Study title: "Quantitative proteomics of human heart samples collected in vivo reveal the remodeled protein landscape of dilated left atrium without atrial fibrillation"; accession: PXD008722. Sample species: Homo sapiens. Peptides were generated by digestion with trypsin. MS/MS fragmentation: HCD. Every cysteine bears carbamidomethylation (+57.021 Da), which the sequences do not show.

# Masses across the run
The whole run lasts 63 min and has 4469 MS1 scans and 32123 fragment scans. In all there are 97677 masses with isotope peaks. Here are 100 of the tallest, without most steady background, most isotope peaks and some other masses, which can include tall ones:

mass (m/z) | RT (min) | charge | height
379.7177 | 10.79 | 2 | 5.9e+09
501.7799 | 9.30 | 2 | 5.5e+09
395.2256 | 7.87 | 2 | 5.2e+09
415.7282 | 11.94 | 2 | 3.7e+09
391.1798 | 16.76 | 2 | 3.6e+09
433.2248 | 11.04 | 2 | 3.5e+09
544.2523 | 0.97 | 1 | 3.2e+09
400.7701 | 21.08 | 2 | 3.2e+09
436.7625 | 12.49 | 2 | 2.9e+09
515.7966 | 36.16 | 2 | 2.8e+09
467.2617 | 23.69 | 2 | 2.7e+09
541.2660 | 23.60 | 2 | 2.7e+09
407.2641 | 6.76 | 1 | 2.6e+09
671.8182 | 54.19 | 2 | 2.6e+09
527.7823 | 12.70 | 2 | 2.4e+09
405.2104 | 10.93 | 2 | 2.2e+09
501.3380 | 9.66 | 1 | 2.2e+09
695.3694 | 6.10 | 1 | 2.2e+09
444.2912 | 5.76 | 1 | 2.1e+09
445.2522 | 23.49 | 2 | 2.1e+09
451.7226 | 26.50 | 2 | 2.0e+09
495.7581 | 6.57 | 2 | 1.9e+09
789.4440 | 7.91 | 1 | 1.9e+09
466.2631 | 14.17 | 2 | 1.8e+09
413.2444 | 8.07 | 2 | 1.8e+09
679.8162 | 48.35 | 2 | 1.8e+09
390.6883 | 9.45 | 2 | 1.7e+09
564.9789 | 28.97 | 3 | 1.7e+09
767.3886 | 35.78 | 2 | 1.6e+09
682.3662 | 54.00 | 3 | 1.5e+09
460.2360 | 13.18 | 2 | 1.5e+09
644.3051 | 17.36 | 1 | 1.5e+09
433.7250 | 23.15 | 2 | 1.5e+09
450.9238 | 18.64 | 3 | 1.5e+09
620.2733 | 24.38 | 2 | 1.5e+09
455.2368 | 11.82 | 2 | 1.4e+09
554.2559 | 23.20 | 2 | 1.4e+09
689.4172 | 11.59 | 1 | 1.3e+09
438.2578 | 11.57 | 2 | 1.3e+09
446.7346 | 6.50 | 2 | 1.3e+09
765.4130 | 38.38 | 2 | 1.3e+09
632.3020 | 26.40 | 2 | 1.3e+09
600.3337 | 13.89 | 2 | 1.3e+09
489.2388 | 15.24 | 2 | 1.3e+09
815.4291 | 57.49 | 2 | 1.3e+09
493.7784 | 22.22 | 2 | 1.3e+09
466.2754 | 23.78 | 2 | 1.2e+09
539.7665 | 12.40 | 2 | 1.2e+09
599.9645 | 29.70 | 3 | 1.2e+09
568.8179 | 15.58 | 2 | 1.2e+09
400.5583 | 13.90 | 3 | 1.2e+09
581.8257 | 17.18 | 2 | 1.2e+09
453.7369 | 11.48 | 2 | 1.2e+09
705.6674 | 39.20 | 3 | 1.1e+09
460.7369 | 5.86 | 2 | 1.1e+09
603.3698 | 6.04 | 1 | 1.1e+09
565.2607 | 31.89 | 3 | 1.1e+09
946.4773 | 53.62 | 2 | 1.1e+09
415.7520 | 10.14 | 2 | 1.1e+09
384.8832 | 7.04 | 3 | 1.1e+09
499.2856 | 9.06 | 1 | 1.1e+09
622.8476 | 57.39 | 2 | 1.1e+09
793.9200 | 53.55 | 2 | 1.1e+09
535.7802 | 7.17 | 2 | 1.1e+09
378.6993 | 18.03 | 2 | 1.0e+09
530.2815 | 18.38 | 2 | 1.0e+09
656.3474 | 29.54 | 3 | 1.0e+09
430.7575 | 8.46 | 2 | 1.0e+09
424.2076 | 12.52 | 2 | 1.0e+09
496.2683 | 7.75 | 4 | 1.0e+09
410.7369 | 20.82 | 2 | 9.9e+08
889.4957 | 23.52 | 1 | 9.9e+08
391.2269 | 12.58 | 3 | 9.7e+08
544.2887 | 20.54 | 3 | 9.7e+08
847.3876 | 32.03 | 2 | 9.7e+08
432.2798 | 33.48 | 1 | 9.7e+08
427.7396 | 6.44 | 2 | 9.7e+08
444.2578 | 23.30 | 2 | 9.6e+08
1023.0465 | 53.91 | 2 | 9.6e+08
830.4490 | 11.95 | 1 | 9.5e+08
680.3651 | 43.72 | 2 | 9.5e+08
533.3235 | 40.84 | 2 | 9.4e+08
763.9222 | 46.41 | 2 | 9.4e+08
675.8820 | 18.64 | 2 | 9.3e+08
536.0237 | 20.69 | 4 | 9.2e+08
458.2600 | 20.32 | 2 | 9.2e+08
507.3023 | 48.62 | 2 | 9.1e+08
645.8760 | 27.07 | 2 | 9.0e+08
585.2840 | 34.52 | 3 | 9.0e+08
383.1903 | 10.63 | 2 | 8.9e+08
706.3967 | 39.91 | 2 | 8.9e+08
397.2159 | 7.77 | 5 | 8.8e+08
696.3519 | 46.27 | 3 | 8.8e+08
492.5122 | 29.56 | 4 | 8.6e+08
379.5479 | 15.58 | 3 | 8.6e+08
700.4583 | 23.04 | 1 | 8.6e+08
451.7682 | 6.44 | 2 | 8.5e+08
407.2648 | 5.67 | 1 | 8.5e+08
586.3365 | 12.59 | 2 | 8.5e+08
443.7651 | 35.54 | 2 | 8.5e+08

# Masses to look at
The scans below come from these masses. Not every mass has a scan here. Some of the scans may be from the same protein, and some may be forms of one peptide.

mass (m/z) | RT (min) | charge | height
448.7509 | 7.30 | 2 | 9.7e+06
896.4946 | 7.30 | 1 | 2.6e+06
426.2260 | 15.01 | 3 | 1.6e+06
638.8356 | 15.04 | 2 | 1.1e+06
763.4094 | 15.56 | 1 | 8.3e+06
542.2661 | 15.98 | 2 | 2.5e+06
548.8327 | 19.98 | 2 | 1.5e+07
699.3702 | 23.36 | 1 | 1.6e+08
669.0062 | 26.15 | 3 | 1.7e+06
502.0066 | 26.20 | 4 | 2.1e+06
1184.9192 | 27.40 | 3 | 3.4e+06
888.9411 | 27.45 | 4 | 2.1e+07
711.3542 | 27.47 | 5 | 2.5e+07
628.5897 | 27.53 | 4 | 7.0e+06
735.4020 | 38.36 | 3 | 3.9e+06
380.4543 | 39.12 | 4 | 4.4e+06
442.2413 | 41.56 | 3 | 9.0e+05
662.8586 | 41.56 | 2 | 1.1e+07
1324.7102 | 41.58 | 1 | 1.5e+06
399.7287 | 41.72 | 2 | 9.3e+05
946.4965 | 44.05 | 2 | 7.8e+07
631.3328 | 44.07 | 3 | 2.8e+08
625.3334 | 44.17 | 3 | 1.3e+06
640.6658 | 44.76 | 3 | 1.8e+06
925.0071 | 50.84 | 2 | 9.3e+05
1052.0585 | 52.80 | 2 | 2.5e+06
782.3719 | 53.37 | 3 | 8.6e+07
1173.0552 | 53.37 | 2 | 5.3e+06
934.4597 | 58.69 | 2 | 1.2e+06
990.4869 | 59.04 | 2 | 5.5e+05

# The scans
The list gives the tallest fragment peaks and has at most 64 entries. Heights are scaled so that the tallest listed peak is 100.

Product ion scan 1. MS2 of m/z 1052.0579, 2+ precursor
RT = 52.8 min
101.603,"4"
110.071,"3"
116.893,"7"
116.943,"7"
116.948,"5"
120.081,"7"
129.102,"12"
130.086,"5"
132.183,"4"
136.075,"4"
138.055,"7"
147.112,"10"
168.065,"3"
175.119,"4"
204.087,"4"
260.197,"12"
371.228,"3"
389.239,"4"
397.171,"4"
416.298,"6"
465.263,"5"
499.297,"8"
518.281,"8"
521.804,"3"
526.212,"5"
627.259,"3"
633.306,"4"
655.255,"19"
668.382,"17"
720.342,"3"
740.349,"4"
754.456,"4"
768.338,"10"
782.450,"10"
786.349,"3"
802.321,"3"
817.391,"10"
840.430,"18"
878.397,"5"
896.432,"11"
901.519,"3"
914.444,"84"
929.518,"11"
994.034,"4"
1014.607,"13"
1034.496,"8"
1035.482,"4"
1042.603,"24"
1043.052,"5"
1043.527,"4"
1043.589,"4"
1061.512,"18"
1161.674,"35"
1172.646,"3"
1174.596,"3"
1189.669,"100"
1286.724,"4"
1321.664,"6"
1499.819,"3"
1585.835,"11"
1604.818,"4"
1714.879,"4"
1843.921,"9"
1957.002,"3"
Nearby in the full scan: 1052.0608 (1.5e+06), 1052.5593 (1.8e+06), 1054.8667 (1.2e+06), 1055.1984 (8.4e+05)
Ions assigned:
147.112,y1 +K
260.197,y2 +L
389.239,y3 +Q[+0.9840]
518.281,y4 +E
633.306,y5 +D
720.342,y6 +S
817.391,y7 +P
914.444,y8 +P
1061.512,y9 +F
1174.596,y10 +I
1321.664,y11 +F
1604.818,y14 +PSV
499.297,b5
782.450,b8 +PSV
929.518,b9 +F
465.263,b9 2+
1042.603,b10 +I
521.804,b10 2+
1189.669,b11 +F
1286.724,b12 +P
1585.835,b15 +PSD
1714.879,b16 +E
1843.921,b17 +Q[+0.9840]
1957.002,b18 +L
129.102,y1-H2O
130.086,y1-NH3
371.228,y3-H2O
896.432,y8-H2O
1172.646,b11-NH3
754.456,a8
901.519,a9
1014.607,a10
1161.674,a11
1043.052,prec-H2O 2+
397.171,PPSD internal
526.212,PPSDE internal
655.255,PPSDEQ[+0.9840] internal
120.081,F immonium
Proposed sequence: RTVAAPSVFIFPPSDEQ[+0.9840]LK - 0.99

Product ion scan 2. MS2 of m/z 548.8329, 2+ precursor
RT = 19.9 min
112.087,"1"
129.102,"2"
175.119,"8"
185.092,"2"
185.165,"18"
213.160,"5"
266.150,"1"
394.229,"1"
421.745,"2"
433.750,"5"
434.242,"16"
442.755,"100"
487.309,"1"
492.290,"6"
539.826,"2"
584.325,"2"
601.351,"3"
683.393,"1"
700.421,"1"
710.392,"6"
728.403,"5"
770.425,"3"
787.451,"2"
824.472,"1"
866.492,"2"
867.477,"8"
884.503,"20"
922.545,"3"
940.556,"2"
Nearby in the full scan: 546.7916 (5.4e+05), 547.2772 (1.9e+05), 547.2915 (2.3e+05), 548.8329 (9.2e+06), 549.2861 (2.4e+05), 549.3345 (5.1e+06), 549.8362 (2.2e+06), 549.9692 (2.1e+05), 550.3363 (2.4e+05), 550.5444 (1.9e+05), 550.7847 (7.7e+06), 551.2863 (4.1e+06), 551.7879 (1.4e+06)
Ions assigned:
175.119,y1 +R
487.309,y4 +GVR
601.351,y5 +N
700.421,y6 +V
787.451,y7 +S
394.229,y7 2+
884.503,y8 +P
442.755,y8 2+
492.290,y9 2+ +V
213.160,b2 +LV
922.545,b9
584.325,y5-NH3
683.393,y6-NH3
770.425,y7-NH3
866.492,y8-H2O
867.477,y8-NH3
433.750,y8-H2O 2+
434.242,y8-NH3 2+
185.165,a2
539.826,prec-H2O 2+
185.092,PS internal
112.087,R-NH3 immonium
Proposed sequence: LVPSVNGVRR - 0.99

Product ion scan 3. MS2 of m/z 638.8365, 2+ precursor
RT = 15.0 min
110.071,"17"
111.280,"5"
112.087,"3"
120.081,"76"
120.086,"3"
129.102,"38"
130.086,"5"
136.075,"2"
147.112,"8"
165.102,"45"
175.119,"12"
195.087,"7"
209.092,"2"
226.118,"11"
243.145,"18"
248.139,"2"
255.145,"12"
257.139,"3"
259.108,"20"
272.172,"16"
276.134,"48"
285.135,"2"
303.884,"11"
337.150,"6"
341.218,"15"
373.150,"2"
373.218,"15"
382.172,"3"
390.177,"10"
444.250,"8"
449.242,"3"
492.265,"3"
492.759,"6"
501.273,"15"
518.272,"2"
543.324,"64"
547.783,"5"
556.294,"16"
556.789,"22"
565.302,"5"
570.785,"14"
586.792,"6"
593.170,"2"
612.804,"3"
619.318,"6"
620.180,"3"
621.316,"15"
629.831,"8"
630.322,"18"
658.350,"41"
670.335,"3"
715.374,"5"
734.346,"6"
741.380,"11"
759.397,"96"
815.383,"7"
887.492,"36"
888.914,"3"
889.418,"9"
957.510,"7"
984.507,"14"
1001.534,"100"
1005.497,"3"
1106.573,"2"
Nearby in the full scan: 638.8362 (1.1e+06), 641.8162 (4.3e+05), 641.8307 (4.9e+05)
Ions assigned:
175.119,y1 +R
272.172,y2 +P
373.218,y3 +T
543.324,y5 +GI
658.350,y6 +N[+0.9840]
759.397,y7 +T
887.492,y8 +K
444.250,y8 2+
1001.534,y9 +N
501.273,y9 2+
565.302,y10 2+ +Q
276.134,b2 +FQ
390.177,b3 +N
518.272,b4 +K
619.318,b5 +T
734.346,b6 +N[+0.9840]
1005.497,b9 +GIT
255.145,y2-NH3
984.507,y9-NH3
492.265,y9-H2O 2+
492.759,y9-NH3 2+
556.294,y10-H2O 2+
556.789,y10-NH3 2+
259.108,b2-NH3
373.150,b3-NH3
248.139,a2
629.831,prec-H2O 2+
630.322,prec-NH3 2+
243.145,NK internal
112.087,R-NH3 immonium
120.081,F immonium
Proposed sequence: FQNKTN[+0.9840]GITPR - 0.99

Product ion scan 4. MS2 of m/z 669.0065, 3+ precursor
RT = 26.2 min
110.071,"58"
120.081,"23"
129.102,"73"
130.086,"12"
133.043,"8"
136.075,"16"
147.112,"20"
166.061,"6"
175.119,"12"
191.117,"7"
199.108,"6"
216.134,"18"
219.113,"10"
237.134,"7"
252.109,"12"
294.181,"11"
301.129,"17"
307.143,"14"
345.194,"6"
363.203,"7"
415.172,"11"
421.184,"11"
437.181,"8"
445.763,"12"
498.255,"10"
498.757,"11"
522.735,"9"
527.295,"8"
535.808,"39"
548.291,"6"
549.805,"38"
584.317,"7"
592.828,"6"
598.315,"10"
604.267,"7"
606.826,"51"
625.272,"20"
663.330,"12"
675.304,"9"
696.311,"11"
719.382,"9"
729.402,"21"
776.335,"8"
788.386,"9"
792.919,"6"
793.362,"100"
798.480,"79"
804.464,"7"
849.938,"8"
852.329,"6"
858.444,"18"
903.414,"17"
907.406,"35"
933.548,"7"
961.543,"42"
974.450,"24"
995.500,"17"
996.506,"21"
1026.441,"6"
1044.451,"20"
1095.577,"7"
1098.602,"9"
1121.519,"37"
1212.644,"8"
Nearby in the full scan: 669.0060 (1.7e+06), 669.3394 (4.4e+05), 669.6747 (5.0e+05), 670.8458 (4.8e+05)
Ions assigned:
147.112,y1 +K
307.143,y2 +C
421.184,y3 +N
625.272,y5 +GF
696.311,y6 +A
793.362,y7 +P
907.406,y8 +N
522.735,y9 2+ +H
604.267,y10 2+ +Y
798.480,b7
961.543,b8 +Y
1098.602,b9 +H
549.805,b9 2+
1212.644,b10 +N
606.826,b10 2+
719.382,b13 2+ +PAG
792.919,b14 2+ +F
849.938,b15 2+ +N
129.102,y1-H2O
130.086,y1-NH3
776.335,y7-NH3
598.315,b10-NH3 2+
933.548,a8
663.330,prec-NH3 3+
252.109,HN internal
301.129,YH internal
415.172,YHN internal
110.071,H immonium
120.081,F immonium
133.043,C(cam) immonium
136.075,Y immonium
Proposed sequence: RKLTALDYHNPAGFNCK - 0.99

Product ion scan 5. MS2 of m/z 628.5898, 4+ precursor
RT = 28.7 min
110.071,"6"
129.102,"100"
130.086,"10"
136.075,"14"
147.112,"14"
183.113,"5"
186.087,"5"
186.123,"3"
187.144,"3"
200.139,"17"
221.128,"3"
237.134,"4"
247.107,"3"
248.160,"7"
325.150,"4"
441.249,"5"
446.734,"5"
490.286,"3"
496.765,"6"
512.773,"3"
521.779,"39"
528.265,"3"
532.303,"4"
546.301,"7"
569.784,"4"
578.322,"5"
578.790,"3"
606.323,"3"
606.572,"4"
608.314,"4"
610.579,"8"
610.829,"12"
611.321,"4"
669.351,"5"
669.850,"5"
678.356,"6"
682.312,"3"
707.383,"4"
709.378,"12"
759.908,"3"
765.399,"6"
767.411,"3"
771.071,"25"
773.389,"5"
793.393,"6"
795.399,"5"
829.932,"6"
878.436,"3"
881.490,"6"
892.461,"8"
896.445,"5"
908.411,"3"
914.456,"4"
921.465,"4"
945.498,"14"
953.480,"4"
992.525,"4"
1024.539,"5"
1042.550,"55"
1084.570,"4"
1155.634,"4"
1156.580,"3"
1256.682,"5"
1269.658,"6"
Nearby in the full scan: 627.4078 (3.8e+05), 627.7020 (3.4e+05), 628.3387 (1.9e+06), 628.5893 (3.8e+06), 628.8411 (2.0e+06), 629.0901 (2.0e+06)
Ions assigned:
914.456,y8
1042.550,y9 +K
521.779,y9 2+
1155.634,y10 +L
578.322,y10 2+
992.525,y17 2+
221.128,b4 2+
896.445,y8-H2O
1024.539,y9-H2O
512.773,y9-H2O 2+
669.850,b12-H2O 2+
186.123,a2
Proposed sequence: NVARSLLMERDALKPN[+0.9840]SPLTER - 0.30; IDIIPNTQEHTLTLVDTGIGMTK via the M+1 peak - 0.05

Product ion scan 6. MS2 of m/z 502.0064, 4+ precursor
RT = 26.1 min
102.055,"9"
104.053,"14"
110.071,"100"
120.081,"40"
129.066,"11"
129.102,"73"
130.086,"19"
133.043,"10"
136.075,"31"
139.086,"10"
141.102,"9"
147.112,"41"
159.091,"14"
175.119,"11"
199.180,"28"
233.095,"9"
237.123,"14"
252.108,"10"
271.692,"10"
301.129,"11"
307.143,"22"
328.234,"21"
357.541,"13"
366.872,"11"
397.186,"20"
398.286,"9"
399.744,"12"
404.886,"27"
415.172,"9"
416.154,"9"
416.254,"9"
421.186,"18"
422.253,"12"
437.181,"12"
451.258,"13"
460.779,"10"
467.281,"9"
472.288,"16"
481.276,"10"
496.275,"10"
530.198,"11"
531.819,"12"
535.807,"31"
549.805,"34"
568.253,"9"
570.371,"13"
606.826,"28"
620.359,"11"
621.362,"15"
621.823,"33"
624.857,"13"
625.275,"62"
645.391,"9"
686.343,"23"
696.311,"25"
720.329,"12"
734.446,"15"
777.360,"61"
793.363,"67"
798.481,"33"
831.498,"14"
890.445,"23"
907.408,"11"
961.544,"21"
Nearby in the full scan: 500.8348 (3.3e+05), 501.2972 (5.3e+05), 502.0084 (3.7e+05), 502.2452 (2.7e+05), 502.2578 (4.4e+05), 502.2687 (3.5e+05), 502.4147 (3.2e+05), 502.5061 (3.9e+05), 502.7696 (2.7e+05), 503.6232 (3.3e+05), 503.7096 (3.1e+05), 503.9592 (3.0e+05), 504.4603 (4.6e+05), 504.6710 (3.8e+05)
Same neutral mass as scan 4, in a different charge state and at about the same time. Shared peaks include that scan's b10 2+, y1, y2, y3, y5, y6, y7 and y8.
Ions assigned:
147.112,y1 +K
307.143,y2 +C
421.186,y3 +N
568.253,y4 +F
625.275,y5 +G
696.311,y6 +A
793.363,y7 +P
397.186,y7 2+
907.408,y8 +N
398.286,b3 +RKL
570.371,b5 +TA
798.481,b7 +LD
399.744,b7 2+
961.544,b8 +Y
481.276,b8 2+
549.805,b9 2+ +H
366.872,b9 3+
606.826,b10 2+ +N
404.886,b10 3+
129.102,y1-H2O
130.086,y1-NH3
129.066,AG internal
252.108,HN internal
301.129,YH internal
415.172,YHN internal
416.154,DYH internal
530.198,DYHN internal
110.071,H immonium
120.081,F immonium
133.043,C(cam) immonium
136.075,Y immonium
Proposed sequence: RKLTALDYHNPAGFNCK - 0.99

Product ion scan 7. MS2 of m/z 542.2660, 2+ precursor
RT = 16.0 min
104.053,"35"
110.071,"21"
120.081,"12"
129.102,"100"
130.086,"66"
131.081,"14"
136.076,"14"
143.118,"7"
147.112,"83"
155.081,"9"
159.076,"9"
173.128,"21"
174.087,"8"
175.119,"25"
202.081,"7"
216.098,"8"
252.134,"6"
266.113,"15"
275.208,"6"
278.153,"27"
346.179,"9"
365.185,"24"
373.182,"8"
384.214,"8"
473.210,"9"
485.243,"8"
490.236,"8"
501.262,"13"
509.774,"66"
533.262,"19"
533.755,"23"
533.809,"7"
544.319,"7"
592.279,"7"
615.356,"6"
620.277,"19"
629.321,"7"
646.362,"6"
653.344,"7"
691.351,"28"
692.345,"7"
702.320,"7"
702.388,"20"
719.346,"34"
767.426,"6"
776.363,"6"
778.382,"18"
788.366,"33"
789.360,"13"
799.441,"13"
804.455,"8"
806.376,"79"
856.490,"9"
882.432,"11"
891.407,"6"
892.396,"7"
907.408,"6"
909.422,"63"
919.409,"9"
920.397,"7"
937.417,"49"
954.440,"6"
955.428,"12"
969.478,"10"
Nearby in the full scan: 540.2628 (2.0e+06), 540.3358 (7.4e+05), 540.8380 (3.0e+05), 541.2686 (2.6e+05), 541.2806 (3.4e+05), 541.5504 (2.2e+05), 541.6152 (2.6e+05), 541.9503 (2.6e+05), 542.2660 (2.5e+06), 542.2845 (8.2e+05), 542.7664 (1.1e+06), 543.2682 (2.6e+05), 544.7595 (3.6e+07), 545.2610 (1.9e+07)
Ions assigned:
147.112,y1 +K
278.153,y2 +M
365.185,y3 +S
767.426,y6 +RFV
384.214,y6 2+
969.478,y8 +SD
485.243,y8 2+
202.081,b2 +NS
473.210,b4 +DR
620.277,b5 +F
719.346,b6 +V
806.376,b7 +S
937.417,b8 +M
129.102,y1-H2O
130.086,y1-NH3
702.320,b6-NH3
788.366,b7-H2O
919.409,b8-H2O
920.397,b8-NH3
174.087,a2
592.279,a5
691.351,a6
778.382,a7
909.422,a8
533.262,prec-H2O 2+
533.755,prec-NH3 2+
104.053,M immonium
120.081,F immonium
Proposed sequence: NSDRFVSMK - 0.99

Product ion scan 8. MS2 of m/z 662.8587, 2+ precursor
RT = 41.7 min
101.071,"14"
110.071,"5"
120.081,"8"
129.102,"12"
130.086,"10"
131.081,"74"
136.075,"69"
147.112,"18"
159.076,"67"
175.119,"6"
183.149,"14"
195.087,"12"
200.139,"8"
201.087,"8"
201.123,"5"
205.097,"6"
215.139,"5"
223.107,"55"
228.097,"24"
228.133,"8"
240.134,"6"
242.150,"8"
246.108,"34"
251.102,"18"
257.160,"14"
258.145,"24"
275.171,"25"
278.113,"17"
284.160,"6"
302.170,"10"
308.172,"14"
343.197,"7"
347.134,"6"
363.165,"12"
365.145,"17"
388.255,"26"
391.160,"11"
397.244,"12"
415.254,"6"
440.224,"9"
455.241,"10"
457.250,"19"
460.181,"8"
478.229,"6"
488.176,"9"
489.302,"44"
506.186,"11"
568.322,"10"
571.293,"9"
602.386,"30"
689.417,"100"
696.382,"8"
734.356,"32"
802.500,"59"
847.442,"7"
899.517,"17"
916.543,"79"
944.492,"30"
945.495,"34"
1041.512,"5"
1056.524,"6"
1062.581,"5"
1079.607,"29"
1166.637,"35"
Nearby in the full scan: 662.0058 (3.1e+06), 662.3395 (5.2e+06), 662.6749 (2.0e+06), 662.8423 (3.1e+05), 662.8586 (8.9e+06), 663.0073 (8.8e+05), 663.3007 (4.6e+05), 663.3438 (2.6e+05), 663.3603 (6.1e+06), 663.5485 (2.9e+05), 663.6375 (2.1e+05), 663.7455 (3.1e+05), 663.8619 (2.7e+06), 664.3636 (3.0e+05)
Ions assigned:
147.112,y1 +K
275.171,y2 +Q
388.255,y3 +L
489.302,y4 +T
602.386,y5 +L
689.417,y6 +S
802.500,y7 +L
916.543,y8 +N
1079.607,y9 +Y
1166.637,y10 +S
159.076,b2 +SA
246.108,b3 +S
129.102,y1-H2O
130.086,y1-NH3
257.160,y2-H2O
258.145,y2-NH3
899.517,y8-NH3
1062.581,y9-NH3
228.097,b3-H2O
391.160,b4-H2O
506.186,b5-NH3
131.081,a2
200.139,NL-CO internal
201.123,LS internal
215.139,LT internal
223.107,SY-CO internal
228.133,NL internal
242.150,LQ internal
251.102,SY internal
278.113,YN internal
284.160,SLT-H2O internal
302.170,SLT internal
343.197,TLQ internal
347.134,SYN-H2O internal
365.145,SYN internal
415.254,LSLT internal
478.229,SYNL internal
101.071,Q immonium
136.075,Y immonium
Proposed sequence: SASYNLSLTLQK - 0.99
Probably mixed in: GHLFLQTDQPIYNPGQR, charge 3, m/z 662.01; its peaks: y1 175.119, b2 195.087, b3 308.172, b4 455.241, y4 457.250, b5 568.322, y5 571.293, b6 696.382, y6 734.356, y7 847.442, y8 944.492

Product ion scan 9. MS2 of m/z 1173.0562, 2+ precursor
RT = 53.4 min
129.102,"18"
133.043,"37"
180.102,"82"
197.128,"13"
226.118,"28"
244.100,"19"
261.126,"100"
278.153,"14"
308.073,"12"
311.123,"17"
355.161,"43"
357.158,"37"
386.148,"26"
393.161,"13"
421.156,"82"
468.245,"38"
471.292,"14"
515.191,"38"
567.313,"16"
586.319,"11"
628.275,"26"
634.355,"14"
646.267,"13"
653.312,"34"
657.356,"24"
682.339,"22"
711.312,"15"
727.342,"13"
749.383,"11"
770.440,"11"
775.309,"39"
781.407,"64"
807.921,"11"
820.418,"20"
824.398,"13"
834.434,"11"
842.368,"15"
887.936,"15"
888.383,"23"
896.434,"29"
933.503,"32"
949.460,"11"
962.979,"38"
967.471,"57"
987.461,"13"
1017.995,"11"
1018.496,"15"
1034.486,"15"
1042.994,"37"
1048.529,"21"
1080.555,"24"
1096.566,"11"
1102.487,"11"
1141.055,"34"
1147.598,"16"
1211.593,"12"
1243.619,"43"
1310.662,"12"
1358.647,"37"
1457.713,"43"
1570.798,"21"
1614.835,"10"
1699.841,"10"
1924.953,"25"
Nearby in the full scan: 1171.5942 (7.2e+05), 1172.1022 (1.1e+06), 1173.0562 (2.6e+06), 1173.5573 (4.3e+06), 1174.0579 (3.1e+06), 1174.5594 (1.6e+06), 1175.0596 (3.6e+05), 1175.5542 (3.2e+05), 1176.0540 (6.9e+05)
Ions assigned:
311.123,y2 +YE
653.312,y5 +KDV
781.407,y6 +K
896.434,y7 +D
967.471,y8 +A
1080.555,y9 +I
1243.619,y10 +Y
1358.647,y11 +D
1457.713,y12 +V
1570.798,y13 +I
1699.841,y14 +E
1924.953,y16 +PQ
962.979,y16 2+
1042.994,y17 2+ +C
261.126,b2 +LM[+15.9949]
421.156,b3 +C
646.267,b5 +PQ
775.309,b6 +E
987.461,b8 +IV
1102.487,b9 +D
1017.995,b17 2+
949.460,y8-H2O
1034.486,y17-NH3 2+
197.128,b2-CH4SO
357.158,b3-CH4SO
711.312,b6-CH4SO
824.398,b7-CH4SO
393.161,a3
1141.055,prec-CH4SO 2+
226.118,PQ internal
308.073,M[+15.9949]C internal
355.161,PQE internal
386.148,CPQ internal
468.245,PQEI internal
471.292,KKDV internal
515.191,CPQE internal
567.313,PQEIV internal
682.339,PQEIVD internal
133.043,C(cam) immonium
1018.496,b17 2+ isotope
Proposed sequence: LM[+15.9949]CPQEIVDYIADKKDVYE - 0.99

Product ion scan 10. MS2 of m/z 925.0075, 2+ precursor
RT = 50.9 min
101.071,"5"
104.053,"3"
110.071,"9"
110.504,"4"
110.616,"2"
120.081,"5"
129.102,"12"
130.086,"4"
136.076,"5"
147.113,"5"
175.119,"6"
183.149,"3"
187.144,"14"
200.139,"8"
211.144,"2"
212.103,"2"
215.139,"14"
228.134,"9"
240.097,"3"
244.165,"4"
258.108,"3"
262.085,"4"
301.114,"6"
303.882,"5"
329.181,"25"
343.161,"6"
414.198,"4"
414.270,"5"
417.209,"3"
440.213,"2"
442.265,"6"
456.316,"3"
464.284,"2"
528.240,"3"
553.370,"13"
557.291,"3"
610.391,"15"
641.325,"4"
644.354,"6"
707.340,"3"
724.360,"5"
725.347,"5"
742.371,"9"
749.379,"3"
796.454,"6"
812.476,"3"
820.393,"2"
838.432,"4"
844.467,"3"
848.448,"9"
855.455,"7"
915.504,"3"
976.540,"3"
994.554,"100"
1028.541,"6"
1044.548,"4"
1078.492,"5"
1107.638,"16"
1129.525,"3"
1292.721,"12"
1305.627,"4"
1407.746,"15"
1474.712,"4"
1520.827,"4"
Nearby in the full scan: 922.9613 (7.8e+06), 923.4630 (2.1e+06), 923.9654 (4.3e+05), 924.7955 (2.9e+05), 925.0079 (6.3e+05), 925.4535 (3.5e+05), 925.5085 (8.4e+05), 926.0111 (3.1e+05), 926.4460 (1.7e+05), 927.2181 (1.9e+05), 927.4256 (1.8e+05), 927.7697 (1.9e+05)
Ions assigned:
147.113,y1 +K
456.316,y4 +PLV
553.370,y5 +P
610.391,y6 +G
796.454,y8 +GE
994.554,y10 +PT
1107.638,y11 +I
1292.721,y13 +GQ
1407.746,y14 +N[+0.9840]
1520.827,y15 +I
215.139,b2 +TL
329.181,b3 +N
442.265,b4 +I
557.291,b5 +N[+0.9840]
742.371,b7 +GQ
855.455,b8 +I
129.102,y1-H2O
130.086,y1-NH3
976.540,y10-H2O
724.360,b7-H2O
725.347,b7-NH3
838.432,b8-NH3
187.144,a2
414.270,a4
183.149,IP-CO internal
200.139,LN-CO internal
211.144,IP internal
228.134,LN internal
301.114,N[+0.9840]GQ internal
343.161,NIN[+0.9840] internal
414.198,IN[+0.9840]GQ internal
101.071,Q immonium
Proposed sequence: TLNIN[+0.9840]GQIPTGEGPPLVK - 0.99

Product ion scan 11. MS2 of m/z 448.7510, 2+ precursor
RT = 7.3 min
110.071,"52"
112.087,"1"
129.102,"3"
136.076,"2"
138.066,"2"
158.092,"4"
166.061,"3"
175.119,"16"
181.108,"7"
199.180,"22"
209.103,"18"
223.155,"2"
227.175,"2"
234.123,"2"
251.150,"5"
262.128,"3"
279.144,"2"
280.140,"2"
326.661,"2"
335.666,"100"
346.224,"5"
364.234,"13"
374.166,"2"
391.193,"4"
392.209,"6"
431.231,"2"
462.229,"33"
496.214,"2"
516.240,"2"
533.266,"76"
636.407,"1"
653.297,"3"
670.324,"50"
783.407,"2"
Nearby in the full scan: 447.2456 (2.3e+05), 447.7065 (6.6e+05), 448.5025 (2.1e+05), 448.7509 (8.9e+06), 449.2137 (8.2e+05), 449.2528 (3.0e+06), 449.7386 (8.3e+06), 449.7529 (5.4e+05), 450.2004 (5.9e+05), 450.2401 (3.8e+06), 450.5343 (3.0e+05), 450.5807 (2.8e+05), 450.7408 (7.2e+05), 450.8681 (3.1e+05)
Ions assigned:
175.119,y1 +R
391.193,y3 +SE
462.229,y4 +A
533.266,y5 +A
670.324,y6 +H
335.666,y6 2+
783.407,y7 +I
392.209,y7 2+
227.175,b2 +LI
364.234,b3 +H
158.092,y1-NH3
374.166,y3-NH3
516.240,y5-NH3
653.297,y6-NH3
326.661,y6-H2O 2+
346.224,b3-H2O
199.180,a2
181.108,HA-CO internal
209.103,HA internal
223.155,IH-CO internal
251.150,IH internal
280.140,HAA internal
110.071,H immonium
112.087,R-NH3 immonium
Proposed sequence: LIHAASER - 0.99

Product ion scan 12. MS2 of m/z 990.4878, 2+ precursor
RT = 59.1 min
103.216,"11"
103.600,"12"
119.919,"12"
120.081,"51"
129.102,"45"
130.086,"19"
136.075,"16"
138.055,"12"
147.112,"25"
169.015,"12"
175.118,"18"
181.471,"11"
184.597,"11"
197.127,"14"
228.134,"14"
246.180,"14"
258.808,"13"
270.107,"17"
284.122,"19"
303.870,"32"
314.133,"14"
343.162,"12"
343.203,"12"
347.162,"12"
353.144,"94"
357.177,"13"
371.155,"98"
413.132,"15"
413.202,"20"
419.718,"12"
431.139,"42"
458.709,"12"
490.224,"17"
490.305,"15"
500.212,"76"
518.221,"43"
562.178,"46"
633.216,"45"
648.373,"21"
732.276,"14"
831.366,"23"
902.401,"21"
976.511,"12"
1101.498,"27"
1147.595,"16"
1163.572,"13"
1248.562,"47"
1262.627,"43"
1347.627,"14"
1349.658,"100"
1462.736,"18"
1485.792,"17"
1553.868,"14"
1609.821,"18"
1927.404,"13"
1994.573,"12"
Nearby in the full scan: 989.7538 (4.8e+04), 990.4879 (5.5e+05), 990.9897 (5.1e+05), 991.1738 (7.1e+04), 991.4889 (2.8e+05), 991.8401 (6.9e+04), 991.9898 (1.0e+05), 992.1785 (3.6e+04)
Ions assigned: no ion series assigned
Proposed sequence: no peptide assigned

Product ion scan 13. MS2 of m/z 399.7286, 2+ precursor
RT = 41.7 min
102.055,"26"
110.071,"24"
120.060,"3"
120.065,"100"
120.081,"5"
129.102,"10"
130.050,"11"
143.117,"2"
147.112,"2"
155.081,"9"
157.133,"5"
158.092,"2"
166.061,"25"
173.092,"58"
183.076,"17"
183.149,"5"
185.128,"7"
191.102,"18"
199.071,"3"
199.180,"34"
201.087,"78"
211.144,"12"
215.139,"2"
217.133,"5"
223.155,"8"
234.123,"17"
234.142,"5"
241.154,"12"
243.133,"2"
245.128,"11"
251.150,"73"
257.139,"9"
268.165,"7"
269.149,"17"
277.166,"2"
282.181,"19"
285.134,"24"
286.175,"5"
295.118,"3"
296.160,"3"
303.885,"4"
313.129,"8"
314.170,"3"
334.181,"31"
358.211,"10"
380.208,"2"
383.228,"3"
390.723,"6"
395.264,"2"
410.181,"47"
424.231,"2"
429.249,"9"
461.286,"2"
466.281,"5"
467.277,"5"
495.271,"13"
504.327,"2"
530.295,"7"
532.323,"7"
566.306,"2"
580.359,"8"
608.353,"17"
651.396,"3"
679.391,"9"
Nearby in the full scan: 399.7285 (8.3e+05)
Ions assigned: no ion series assigned
Proposed sequence: unassigned

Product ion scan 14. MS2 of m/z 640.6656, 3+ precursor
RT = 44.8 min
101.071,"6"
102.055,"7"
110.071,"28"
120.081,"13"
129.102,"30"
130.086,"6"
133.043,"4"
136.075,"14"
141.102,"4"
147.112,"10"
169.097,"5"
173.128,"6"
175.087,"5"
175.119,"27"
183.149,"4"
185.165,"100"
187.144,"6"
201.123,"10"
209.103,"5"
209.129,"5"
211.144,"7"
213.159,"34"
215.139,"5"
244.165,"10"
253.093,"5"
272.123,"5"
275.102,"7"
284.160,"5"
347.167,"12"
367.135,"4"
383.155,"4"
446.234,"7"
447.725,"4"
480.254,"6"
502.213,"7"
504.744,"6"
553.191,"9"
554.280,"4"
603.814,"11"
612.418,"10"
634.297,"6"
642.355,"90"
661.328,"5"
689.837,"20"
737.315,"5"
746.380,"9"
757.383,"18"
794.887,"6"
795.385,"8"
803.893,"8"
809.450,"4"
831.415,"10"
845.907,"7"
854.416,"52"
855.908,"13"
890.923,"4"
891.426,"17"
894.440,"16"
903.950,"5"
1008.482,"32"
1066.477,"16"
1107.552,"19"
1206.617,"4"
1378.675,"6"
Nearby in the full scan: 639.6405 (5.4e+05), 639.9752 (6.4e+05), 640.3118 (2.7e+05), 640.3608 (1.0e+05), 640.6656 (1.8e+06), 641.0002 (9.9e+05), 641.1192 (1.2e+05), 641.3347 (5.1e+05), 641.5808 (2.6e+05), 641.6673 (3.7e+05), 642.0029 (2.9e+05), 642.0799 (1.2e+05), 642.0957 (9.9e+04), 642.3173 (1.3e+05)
Ions assigned:
175.119,y1 +R
347.167,y3 +GD
446.234,y4 +V
642.355,y6 +PV
757.383,y7 +D
894.440,y8 +H
447.725,y8 2+
1008.482,y9 +N
504.744,y9 2+
1107.552,y10 +V
554.280,y10 2+
1206.617,y11 +V
603.814,y11 2+
661.328,y12 2+ +D
1378.675,y13 +G
689.837,y13 2+
746.380,y14 2+ +I
803.893,y15 2+ +S[+27.9949]
854.416,y16 2+ +T
903.950,y17 2+ +V
213.159,b2 +LV
794.887,y15-H2O 2+
795.385,y15-NH3 2+
845.907,y16-NH3 2+
185.165,a2
173.128,VT-CO internal
201.123,VT internal
253.093,HD internal
272.123,GDV internal
367.135,NHD internal
110.071,H immonium
Proposed sequence: LVTS[+27.9949]IGDVVNHDPVVGDR - 0.85

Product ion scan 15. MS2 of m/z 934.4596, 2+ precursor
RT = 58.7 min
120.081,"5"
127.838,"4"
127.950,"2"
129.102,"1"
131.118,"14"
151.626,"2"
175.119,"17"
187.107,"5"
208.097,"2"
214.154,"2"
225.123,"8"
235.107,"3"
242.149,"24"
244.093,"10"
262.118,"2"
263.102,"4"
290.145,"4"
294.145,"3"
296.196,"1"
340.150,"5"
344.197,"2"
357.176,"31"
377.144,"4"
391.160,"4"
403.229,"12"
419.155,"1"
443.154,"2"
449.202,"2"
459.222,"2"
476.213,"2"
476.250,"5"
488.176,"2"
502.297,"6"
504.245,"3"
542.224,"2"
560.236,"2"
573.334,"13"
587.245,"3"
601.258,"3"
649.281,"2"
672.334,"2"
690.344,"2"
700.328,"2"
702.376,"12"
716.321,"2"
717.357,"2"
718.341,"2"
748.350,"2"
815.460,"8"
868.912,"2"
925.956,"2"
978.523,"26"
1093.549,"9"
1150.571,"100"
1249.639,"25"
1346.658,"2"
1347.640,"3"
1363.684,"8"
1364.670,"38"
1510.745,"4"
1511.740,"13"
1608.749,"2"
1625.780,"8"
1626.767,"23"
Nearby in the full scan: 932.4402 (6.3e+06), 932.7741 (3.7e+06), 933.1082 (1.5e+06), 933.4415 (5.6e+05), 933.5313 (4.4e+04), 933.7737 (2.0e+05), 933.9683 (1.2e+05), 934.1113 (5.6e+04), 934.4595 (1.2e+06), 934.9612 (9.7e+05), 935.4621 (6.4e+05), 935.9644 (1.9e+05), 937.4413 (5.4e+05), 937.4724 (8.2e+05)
Ions assigned:
175.119,y1 +R
290.145,y2 +D
403.229,y3 +L
502.297,y4 +V
573.334,y5 +A
702.376,y6 +E
815.460,y7 +I
978.523,y8 +Y
1093.549,y9 +D
1150.571,y10 +G
1249.639,y11 +V
1364.670,y12 +N[+0.9840]
1511.740,y13 +F
1626.767,y14 +D
242.149,b2 +LQ
357.176,b3 +D
504.245,b4 +F
718.341,b6 +N[+0.9840]V
1346.658,y12-H2O
1347.640,y12-NH3
1608.749,y14-H2O
868.912,y15-H2O 2+
225.123,b2-NH3
340.150,b3-NH3
601.258,b5-H2O
700.328,b6-H2O
214.154,a2
476.250,a4
690.344,a6
235.107,DF-CO internal
244.093,QD internal
263.102,DF internal
391.160,QDF internal
449.202,GDYI internal
120.081,F immonium
Proposed sequence: LQDFN[+0.9840]VGDYIEAVLDR - 0.80; LQDFNVGDYIEAVLDR via the M+1 peak - 0.20

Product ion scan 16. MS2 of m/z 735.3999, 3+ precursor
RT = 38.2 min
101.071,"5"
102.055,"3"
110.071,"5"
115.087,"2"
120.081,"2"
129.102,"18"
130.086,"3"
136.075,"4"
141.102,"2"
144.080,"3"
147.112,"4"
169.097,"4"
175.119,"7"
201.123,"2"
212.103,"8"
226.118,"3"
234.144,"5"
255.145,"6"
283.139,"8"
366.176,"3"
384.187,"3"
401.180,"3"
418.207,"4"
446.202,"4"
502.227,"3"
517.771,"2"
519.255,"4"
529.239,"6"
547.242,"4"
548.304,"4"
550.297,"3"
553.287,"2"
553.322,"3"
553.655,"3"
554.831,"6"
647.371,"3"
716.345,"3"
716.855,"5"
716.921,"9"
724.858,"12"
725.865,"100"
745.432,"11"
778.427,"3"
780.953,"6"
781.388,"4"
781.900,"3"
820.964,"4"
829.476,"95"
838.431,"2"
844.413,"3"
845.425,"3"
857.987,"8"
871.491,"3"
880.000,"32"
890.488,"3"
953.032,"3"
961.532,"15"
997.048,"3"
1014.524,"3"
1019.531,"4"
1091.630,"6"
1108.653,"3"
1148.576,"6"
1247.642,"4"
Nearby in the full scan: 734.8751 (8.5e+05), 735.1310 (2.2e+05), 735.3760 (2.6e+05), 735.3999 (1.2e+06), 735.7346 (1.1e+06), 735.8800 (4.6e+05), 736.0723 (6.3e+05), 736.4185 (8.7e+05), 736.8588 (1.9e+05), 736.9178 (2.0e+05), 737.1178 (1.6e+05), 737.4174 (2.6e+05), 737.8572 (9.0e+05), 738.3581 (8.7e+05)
Ions assigned:
175.119,y1 +R
1108.653,y10
554.831,y10 2+
716.921,y13 2+ +PQV
745.432,y14 2+ +G
780.953,y15 2+ +A
829.476,y16 2+ +P
880.000,y17 2+ +T
961.532,y18 2+ +Y
997.048,y19 2+ +A
212.103,b3 +GGP
283.139,b4 +A
446.202,b5 +Y
1091.630,y10-NH3
820.964,y16-NH3 2+
871.491,y17-NH3 2+
529.239,b6-H2O
255.145,a4
418.207,a5
141.102,PA-CO internal
169.097,PA internal
201.123,TV internal
226.118,PQ internal
550.297,PAGPQV internal
101.071,Q immonium
136.075,Y immonium
Proposed sequence: GGPAYTPAGPQVPPLAR[+14.0157]GTVQR - 0.35

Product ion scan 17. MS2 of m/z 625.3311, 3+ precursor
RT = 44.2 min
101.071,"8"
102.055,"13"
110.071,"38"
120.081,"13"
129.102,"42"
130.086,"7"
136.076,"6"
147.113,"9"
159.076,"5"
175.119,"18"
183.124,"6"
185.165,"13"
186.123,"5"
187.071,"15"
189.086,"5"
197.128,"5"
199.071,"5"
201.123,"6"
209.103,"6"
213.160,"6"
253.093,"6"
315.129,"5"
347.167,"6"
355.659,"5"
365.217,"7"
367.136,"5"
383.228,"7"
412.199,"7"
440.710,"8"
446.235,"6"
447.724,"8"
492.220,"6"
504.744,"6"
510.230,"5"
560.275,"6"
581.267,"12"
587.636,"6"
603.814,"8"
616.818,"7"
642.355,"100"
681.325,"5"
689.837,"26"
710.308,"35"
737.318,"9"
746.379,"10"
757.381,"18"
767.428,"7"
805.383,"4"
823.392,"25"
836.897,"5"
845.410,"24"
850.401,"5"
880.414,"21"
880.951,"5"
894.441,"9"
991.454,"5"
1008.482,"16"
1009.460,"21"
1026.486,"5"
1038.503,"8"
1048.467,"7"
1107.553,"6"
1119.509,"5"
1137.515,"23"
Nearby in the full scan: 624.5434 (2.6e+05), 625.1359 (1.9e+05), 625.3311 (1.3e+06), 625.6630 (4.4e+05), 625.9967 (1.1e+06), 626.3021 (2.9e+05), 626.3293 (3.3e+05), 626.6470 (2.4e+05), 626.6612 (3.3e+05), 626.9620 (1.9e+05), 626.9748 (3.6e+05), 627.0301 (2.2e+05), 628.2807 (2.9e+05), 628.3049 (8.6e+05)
Against scan 14, this peptide measures about 46.00 Da lighter. Recurring here: scan 14's y8, y8 2+, y9, y9 2+, y10, y11 2+, y13 2+ and y14 2+. Shifted by that mass, divided by the ion's charge: that scan's y17 2+ to 880.951.
Ions assigned:
175.119,y1 +R
347.167,y3 +GD
446.235,y4 +V
642.355,y6 +PV
757.381,y7 +D
894.441,y8 +H
447.724,y8 2+
1008.482,y9 +N
504.744,y9 2+
1107.553,y10 +V
603.814,y11 2+ +V
689.837,y13 2+ +GD
746.379,y14 2+ +I
880.951,y17 2+ +VT[-18.0106]S
587.636,y17 3+
213.160,b2 +LV
383.228,b4 +T[-18.0106]S
767.428,b8
616.818,b12 2+
991.454,y9-NH3
681.325,y13-NH3 2+
365.217,b4-H2O
185.165,a2
197.128,PV internal
201.123,SI internal
253.093,HD internal
367.136,NHD internal
110.071,H immonium
Proposed sequence: LVT[-18.0106]SIGDVVNHDPVVGDR - 0.55; LVTS[-18.0106]IGDVVNHDPVVGDR - 0.30

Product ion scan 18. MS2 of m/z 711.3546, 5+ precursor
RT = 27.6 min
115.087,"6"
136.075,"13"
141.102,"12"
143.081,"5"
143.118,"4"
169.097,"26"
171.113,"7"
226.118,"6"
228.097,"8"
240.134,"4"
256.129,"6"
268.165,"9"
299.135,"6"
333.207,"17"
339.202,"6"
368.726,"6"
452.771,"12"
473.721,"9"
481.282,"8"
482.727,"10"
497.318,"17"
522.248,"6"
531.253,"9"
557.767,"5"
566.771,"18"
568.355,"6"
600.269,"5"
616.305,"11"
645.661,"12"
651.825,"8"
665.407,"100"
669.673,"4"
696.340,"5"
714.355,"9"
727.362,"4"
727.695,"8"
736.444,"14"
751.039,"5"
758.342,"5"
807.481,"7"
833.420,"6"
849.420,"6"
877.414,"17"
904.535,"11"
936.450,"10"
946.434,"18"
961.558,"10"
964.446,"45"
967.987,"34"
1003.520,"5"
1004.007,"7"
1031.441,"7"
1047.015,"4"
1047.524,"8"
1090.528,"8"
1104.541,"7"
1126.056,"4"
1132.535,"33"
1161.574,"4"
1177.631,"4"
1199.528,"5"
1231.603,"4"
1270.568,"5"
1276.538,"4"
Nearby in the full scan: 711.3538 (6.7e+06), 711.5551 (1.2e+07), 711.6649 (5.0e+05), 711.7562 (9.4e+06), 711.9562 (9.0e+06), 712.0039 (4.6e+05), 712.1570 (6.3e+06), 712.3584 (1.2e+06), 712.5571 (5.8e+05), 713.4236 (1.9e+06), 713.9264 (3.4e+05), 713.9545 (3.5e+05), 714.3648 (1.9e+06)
Ions assigned:
497.318,y4
568.355,y5 +A
665.407,y6 +P
333.207,y6 2+
736.444,y7 +A
368.726,y7 2+
807.481,y8 +A
904.535,y9 +P
452.771,y9 2+
961.558,y10 +G
481.282,y10 2+
1177.631,y12 +SE
833.420,y16 2+
967.987,y19 2+ +PAT
645.661,y19 3+
1047.015,y21 2+ +SA
1090.528,y22 2+ +S
727.362,y22 3+
1126.056,y23 2+ +A
751.039,y23 3+
1161.574,y24 2+ +A
714.355,b7
877.414,b8 +Y
964.446,b9 +S
482.727,b9 2+
531.253,b10 2+ +P
1132.535,b11 +A
566.771,b11 2+
1231.603,b12 +V
616.305,b12 2+
651.825,b13 2+ +A
696.340,b7-H2O
946.434,b9-H2O
473.721,b9-H2O 2+
522.248,b10-H2O 2+
557.767,b11-H2O 2+
849.420,b18-H2O 2+
936.450,a9
1104.541,a11
115.087,AA-CO internal
141.102,PA-CO internal
143.081,AA internal
143.118,AV-CO internal
169.097,PA internal
171.113,AV internal
226.118,PQ internal
240.134,APA internal
256.129,SPA internal
268.165,PAV internal
339.202,PAVA internal
136.075,Y immonium
727.695,y22 3+ isotope
1047.524,y21 2+ isotope
Proposed sequence: SRPQASSYSPAVAASSAPATHTSYSEGPAAPAPKPR - 0.99

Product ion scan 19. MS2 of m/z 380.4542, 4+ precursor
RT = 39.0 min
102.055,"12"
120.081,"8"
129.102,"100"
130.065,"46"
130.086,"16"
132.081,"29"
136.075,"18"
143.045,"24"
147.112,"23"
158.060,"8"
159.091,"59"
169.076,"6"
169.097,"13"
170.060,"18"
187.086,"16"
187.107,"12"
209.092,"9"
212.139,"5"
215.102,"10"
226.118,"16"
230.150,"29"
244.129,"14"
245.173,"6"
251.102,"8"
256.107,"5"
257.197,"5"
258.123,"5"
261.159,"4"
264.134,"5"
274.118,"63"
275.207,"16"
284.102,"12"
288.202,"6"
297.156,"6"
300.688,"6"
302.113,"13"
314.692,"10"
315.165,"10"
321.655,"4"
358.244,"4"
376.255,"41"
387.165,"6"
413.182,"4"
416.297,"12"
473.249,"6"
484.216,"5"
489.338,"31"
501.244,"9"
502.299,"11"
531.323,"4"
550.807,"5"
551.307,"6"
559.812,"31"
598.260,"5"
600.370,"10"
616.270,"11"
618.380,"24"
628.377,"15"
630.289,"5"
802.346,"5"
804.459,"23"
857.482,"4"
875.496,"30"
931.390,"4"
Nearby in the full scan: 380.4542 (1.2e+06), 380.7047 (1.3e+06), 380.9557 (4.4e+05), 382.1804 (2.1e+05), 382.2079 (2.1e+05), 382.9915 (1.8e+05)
Ions assigned:
147.112,y1 +K
275.207,y2 +K
376.255,y3 +T
489.338,y4 +I
245.173,y4 2+
618.380,y5 +E
804.459,y6 +W
875.496,y7 +A
502.299,y8 2+ +K
559.812,y9 2+ +D
215.102,b2 +VD
129.102,y1-H2O
130.086,y1-NH3
257.197,y2-H2O
358.244,y3-H2O
600.370,y5-H2O
300.688,y5-H2O 2+
857.482,y7-H2O
550.807,y9-H2O 2+
187.107,a2
315.165,DKA internal
387.165,AWE internal
501.244,WDKA internal
102.055,E immonium
159.091,W immonium
551.307,y9-H2O 2+ isotope
Proposed sequence: VDWDKAWEITKK - 0.99

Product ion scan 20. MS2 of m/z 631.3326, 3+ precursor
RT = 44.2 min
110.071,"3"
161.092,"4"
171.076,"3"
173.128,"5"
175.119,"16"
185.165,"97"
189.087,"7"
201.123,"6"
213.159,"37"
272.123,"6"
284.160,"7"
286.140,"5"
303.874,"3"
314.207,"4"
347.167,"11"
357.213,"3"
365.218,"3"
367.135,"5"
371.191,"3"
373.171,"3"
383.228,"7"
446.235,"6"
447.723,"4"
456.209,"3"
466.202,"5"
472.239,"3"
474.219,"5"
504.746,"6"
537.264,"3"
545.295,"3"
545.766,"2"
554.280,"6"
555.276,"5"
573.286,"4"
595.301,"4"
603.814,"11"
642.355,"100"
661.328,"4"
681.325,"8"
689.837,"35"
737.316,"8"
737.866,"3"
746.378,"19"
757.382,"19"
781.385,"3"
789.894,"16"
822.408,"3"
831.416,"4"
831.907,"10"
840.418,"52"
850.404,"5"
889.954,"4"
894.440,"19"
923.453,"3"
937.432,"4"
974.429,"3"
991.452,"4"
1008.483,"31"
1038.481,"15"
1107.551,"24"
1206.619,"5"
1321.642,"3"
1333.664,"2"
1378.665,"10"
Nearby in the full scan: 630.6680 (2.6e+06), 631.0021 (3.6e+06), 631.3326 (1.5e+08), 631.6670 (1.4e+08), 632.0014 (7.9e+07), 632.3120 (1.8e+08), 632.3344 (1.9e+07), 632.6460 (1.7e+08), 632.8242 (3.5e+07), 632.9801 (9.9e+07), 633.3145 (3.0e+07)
Compared with scan 14, the neutral mass is about 28.00 Da lighter. Recurring here: that scan's y10, y10 2+, y11, y11 2+, y12 2+, y13, y13 2+ and y14 2+. Moved by the same mass, divided by the ion's charge: scan 14's y15 2+ to 789.894, y16 2+ to 840.418, y17 2+ to 889.954.
Ions assigned:
175.119,y1 +R
347.167,y3 +GD
446.235,y4 +V
642.355,y6 +PV
757.382,y7 +D
894.440,y8 +H
447.723,y8 2+
1008.483,y9 +N
504.746,y9 2+
1107.551,y10 +V
554.280,y10 2+
1206.619,y11 +V
603.814,y11 2+
1321.642,y12 +D
661.328,y12 2+
1378.665,y13 +G
689.837,y13 2+
746.378,y14 2+ +I
789.894,y15 2+ +S
840.418,y16 2+ +T
889.954,y17 2+ +V
213.159,b2 +LV
314.207,b3 +T
991.452,y9-NH3
545.766,y10-NH3 2+
595.301,y11-NH3 2+
681.325,y13-NH3 2+
737.866,y14-NH3 2+
781.385,y15-NH3 2+
831.416,y16-H2O 2+
831.907,y16-NH3 2+
383.228,b4-H2O
185.165,a2
161.092,TS-CO internal
171.076,TS-H2O internal
173.128,VT-CO internal
189.087,TS internal
201.123,VT internal
272.123,GDV internal
286.140,IGD internal
367.135,NHD internal
371.191,GDVV internal
373.171,SIGD internal
466.202,VNHD internal
110.071,H immonium
Proposed sequence: LVTSIGDVVNHDPVVGDR - 0.99

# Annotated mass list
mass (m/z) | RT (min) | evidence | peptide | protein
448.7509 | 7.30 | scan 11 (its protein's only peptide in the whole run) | LIHAASER | UBAC1 (rests on one peptide)
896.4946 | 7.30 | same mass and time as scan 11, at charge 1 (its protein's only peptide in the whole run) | LIHAASER | UBAC1 (rests on one peptide)
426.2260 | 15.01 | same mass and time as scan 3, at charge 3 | FQNKTN[+0.9840]GITPR | PYGB (or a close relative)
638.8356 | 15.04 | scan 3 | FQNKTN[+0.9840]GITPR | PYGB (or a close relative)
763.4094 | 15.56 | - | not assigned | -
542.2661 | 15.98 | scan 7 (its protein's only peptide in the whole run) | NSDRFVSMK | PRTFDC1 (rests on one peptide)
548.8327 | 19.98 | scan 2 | LVPSVNGVRR | MTHFD1
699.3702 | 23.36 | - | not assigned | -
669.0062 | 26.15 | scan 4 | RKLTALDYHNPAGFNCK | RTRAF
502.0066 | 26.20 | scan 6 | RKLTALDYHNPAGFNCK | RTRAF
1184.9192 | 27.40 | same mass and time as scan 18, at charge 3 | SRPQASSYSPAVAASSAPATHTSYSEGPAAPAPKPR | a variant or close relative of LDB3
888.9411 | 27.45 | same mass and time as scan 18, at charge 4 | SRPQASSYSPAVAASSAPATHTSYSEGPAAPAPKPR | a variant or close relative of LDB3
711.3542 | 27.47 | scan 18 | SRPQASSYSPAVAASSAPATHTSYSEGPAAPAPKPR | a variant or close relative of LDB3
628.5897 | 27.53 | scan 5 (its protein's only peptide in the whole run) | NVARSLLMERDALKPN[+0.9840]SPLTER (only a guess) | TTC38, if the peptide is right (rests on one peptide)
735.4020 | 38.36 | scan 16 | GGPAYTPAGPQVPPLAR[+14.0157]GTVQR (only a guess) | LDB3, if the peptide is right
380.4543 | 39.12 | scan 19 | VDWDKAWEITKK | PYGB
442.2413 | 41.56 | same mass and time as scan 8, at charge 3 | SASYNLSLTLQK | LDB3
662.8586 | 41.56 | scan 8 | SASYNLSLTLQK | LDB3
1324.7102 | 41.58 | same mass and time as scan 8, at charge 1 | SASYNLSLTLQK | LDB3
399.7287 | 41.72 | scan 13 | not assigned | -
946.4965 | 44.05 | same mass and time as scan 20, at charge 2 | LVTSIGDVVNHDPVVGDR | PYGB
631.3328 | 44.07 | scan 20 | LVTSIGDVVNHDPVVGDR | PYGB
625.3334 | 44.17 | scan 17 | LVT[-18.0106]SIGDVVNHDPVVGDR (site uncertain) | PYGB
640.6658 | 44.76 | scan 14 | LVTS[+27.9949]IGDVVNHDPVVGDR | PYGB
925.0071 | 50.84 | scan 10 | TLNIN[+0.9840]GQIPTGEGPPLVK | EPB41
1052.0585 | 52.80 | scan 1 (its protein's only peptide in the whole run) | RTVAAPSVFIFPPSDEQ[+0.9840]LK | IGKC (rests on one peptide)
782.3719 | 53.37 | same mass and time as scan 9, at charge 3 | LM[+15.9949]CPQEIVDYIADKKDVYE | NDUFAB1
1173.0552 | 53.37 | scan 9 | LM[+15.9949]CPQEIVDYIADKKDVYE | NDUFAB1
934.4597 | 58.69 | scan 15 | LQDFN[+0.9840]VGDYIEAVLDR (uncertain) | PYGB
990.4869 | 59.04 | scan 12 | not assigned | -

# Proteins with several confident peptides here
- Scans 3, 14, 15, 17, 19 and 20: 4 peptides of Glycogen phosphorylase, brain form (PYGB, P11216). These scans cover residues 255-270, 360-371, 480-490 and 623-640 of its 843 residues. 1 of the peptides could also come from a close relative.
- Scans 8 and 18: 2 peptides of LIM domain-binding protein 3 (LDB3, O75112) or of its close relatives. Scan 16 may belong here too.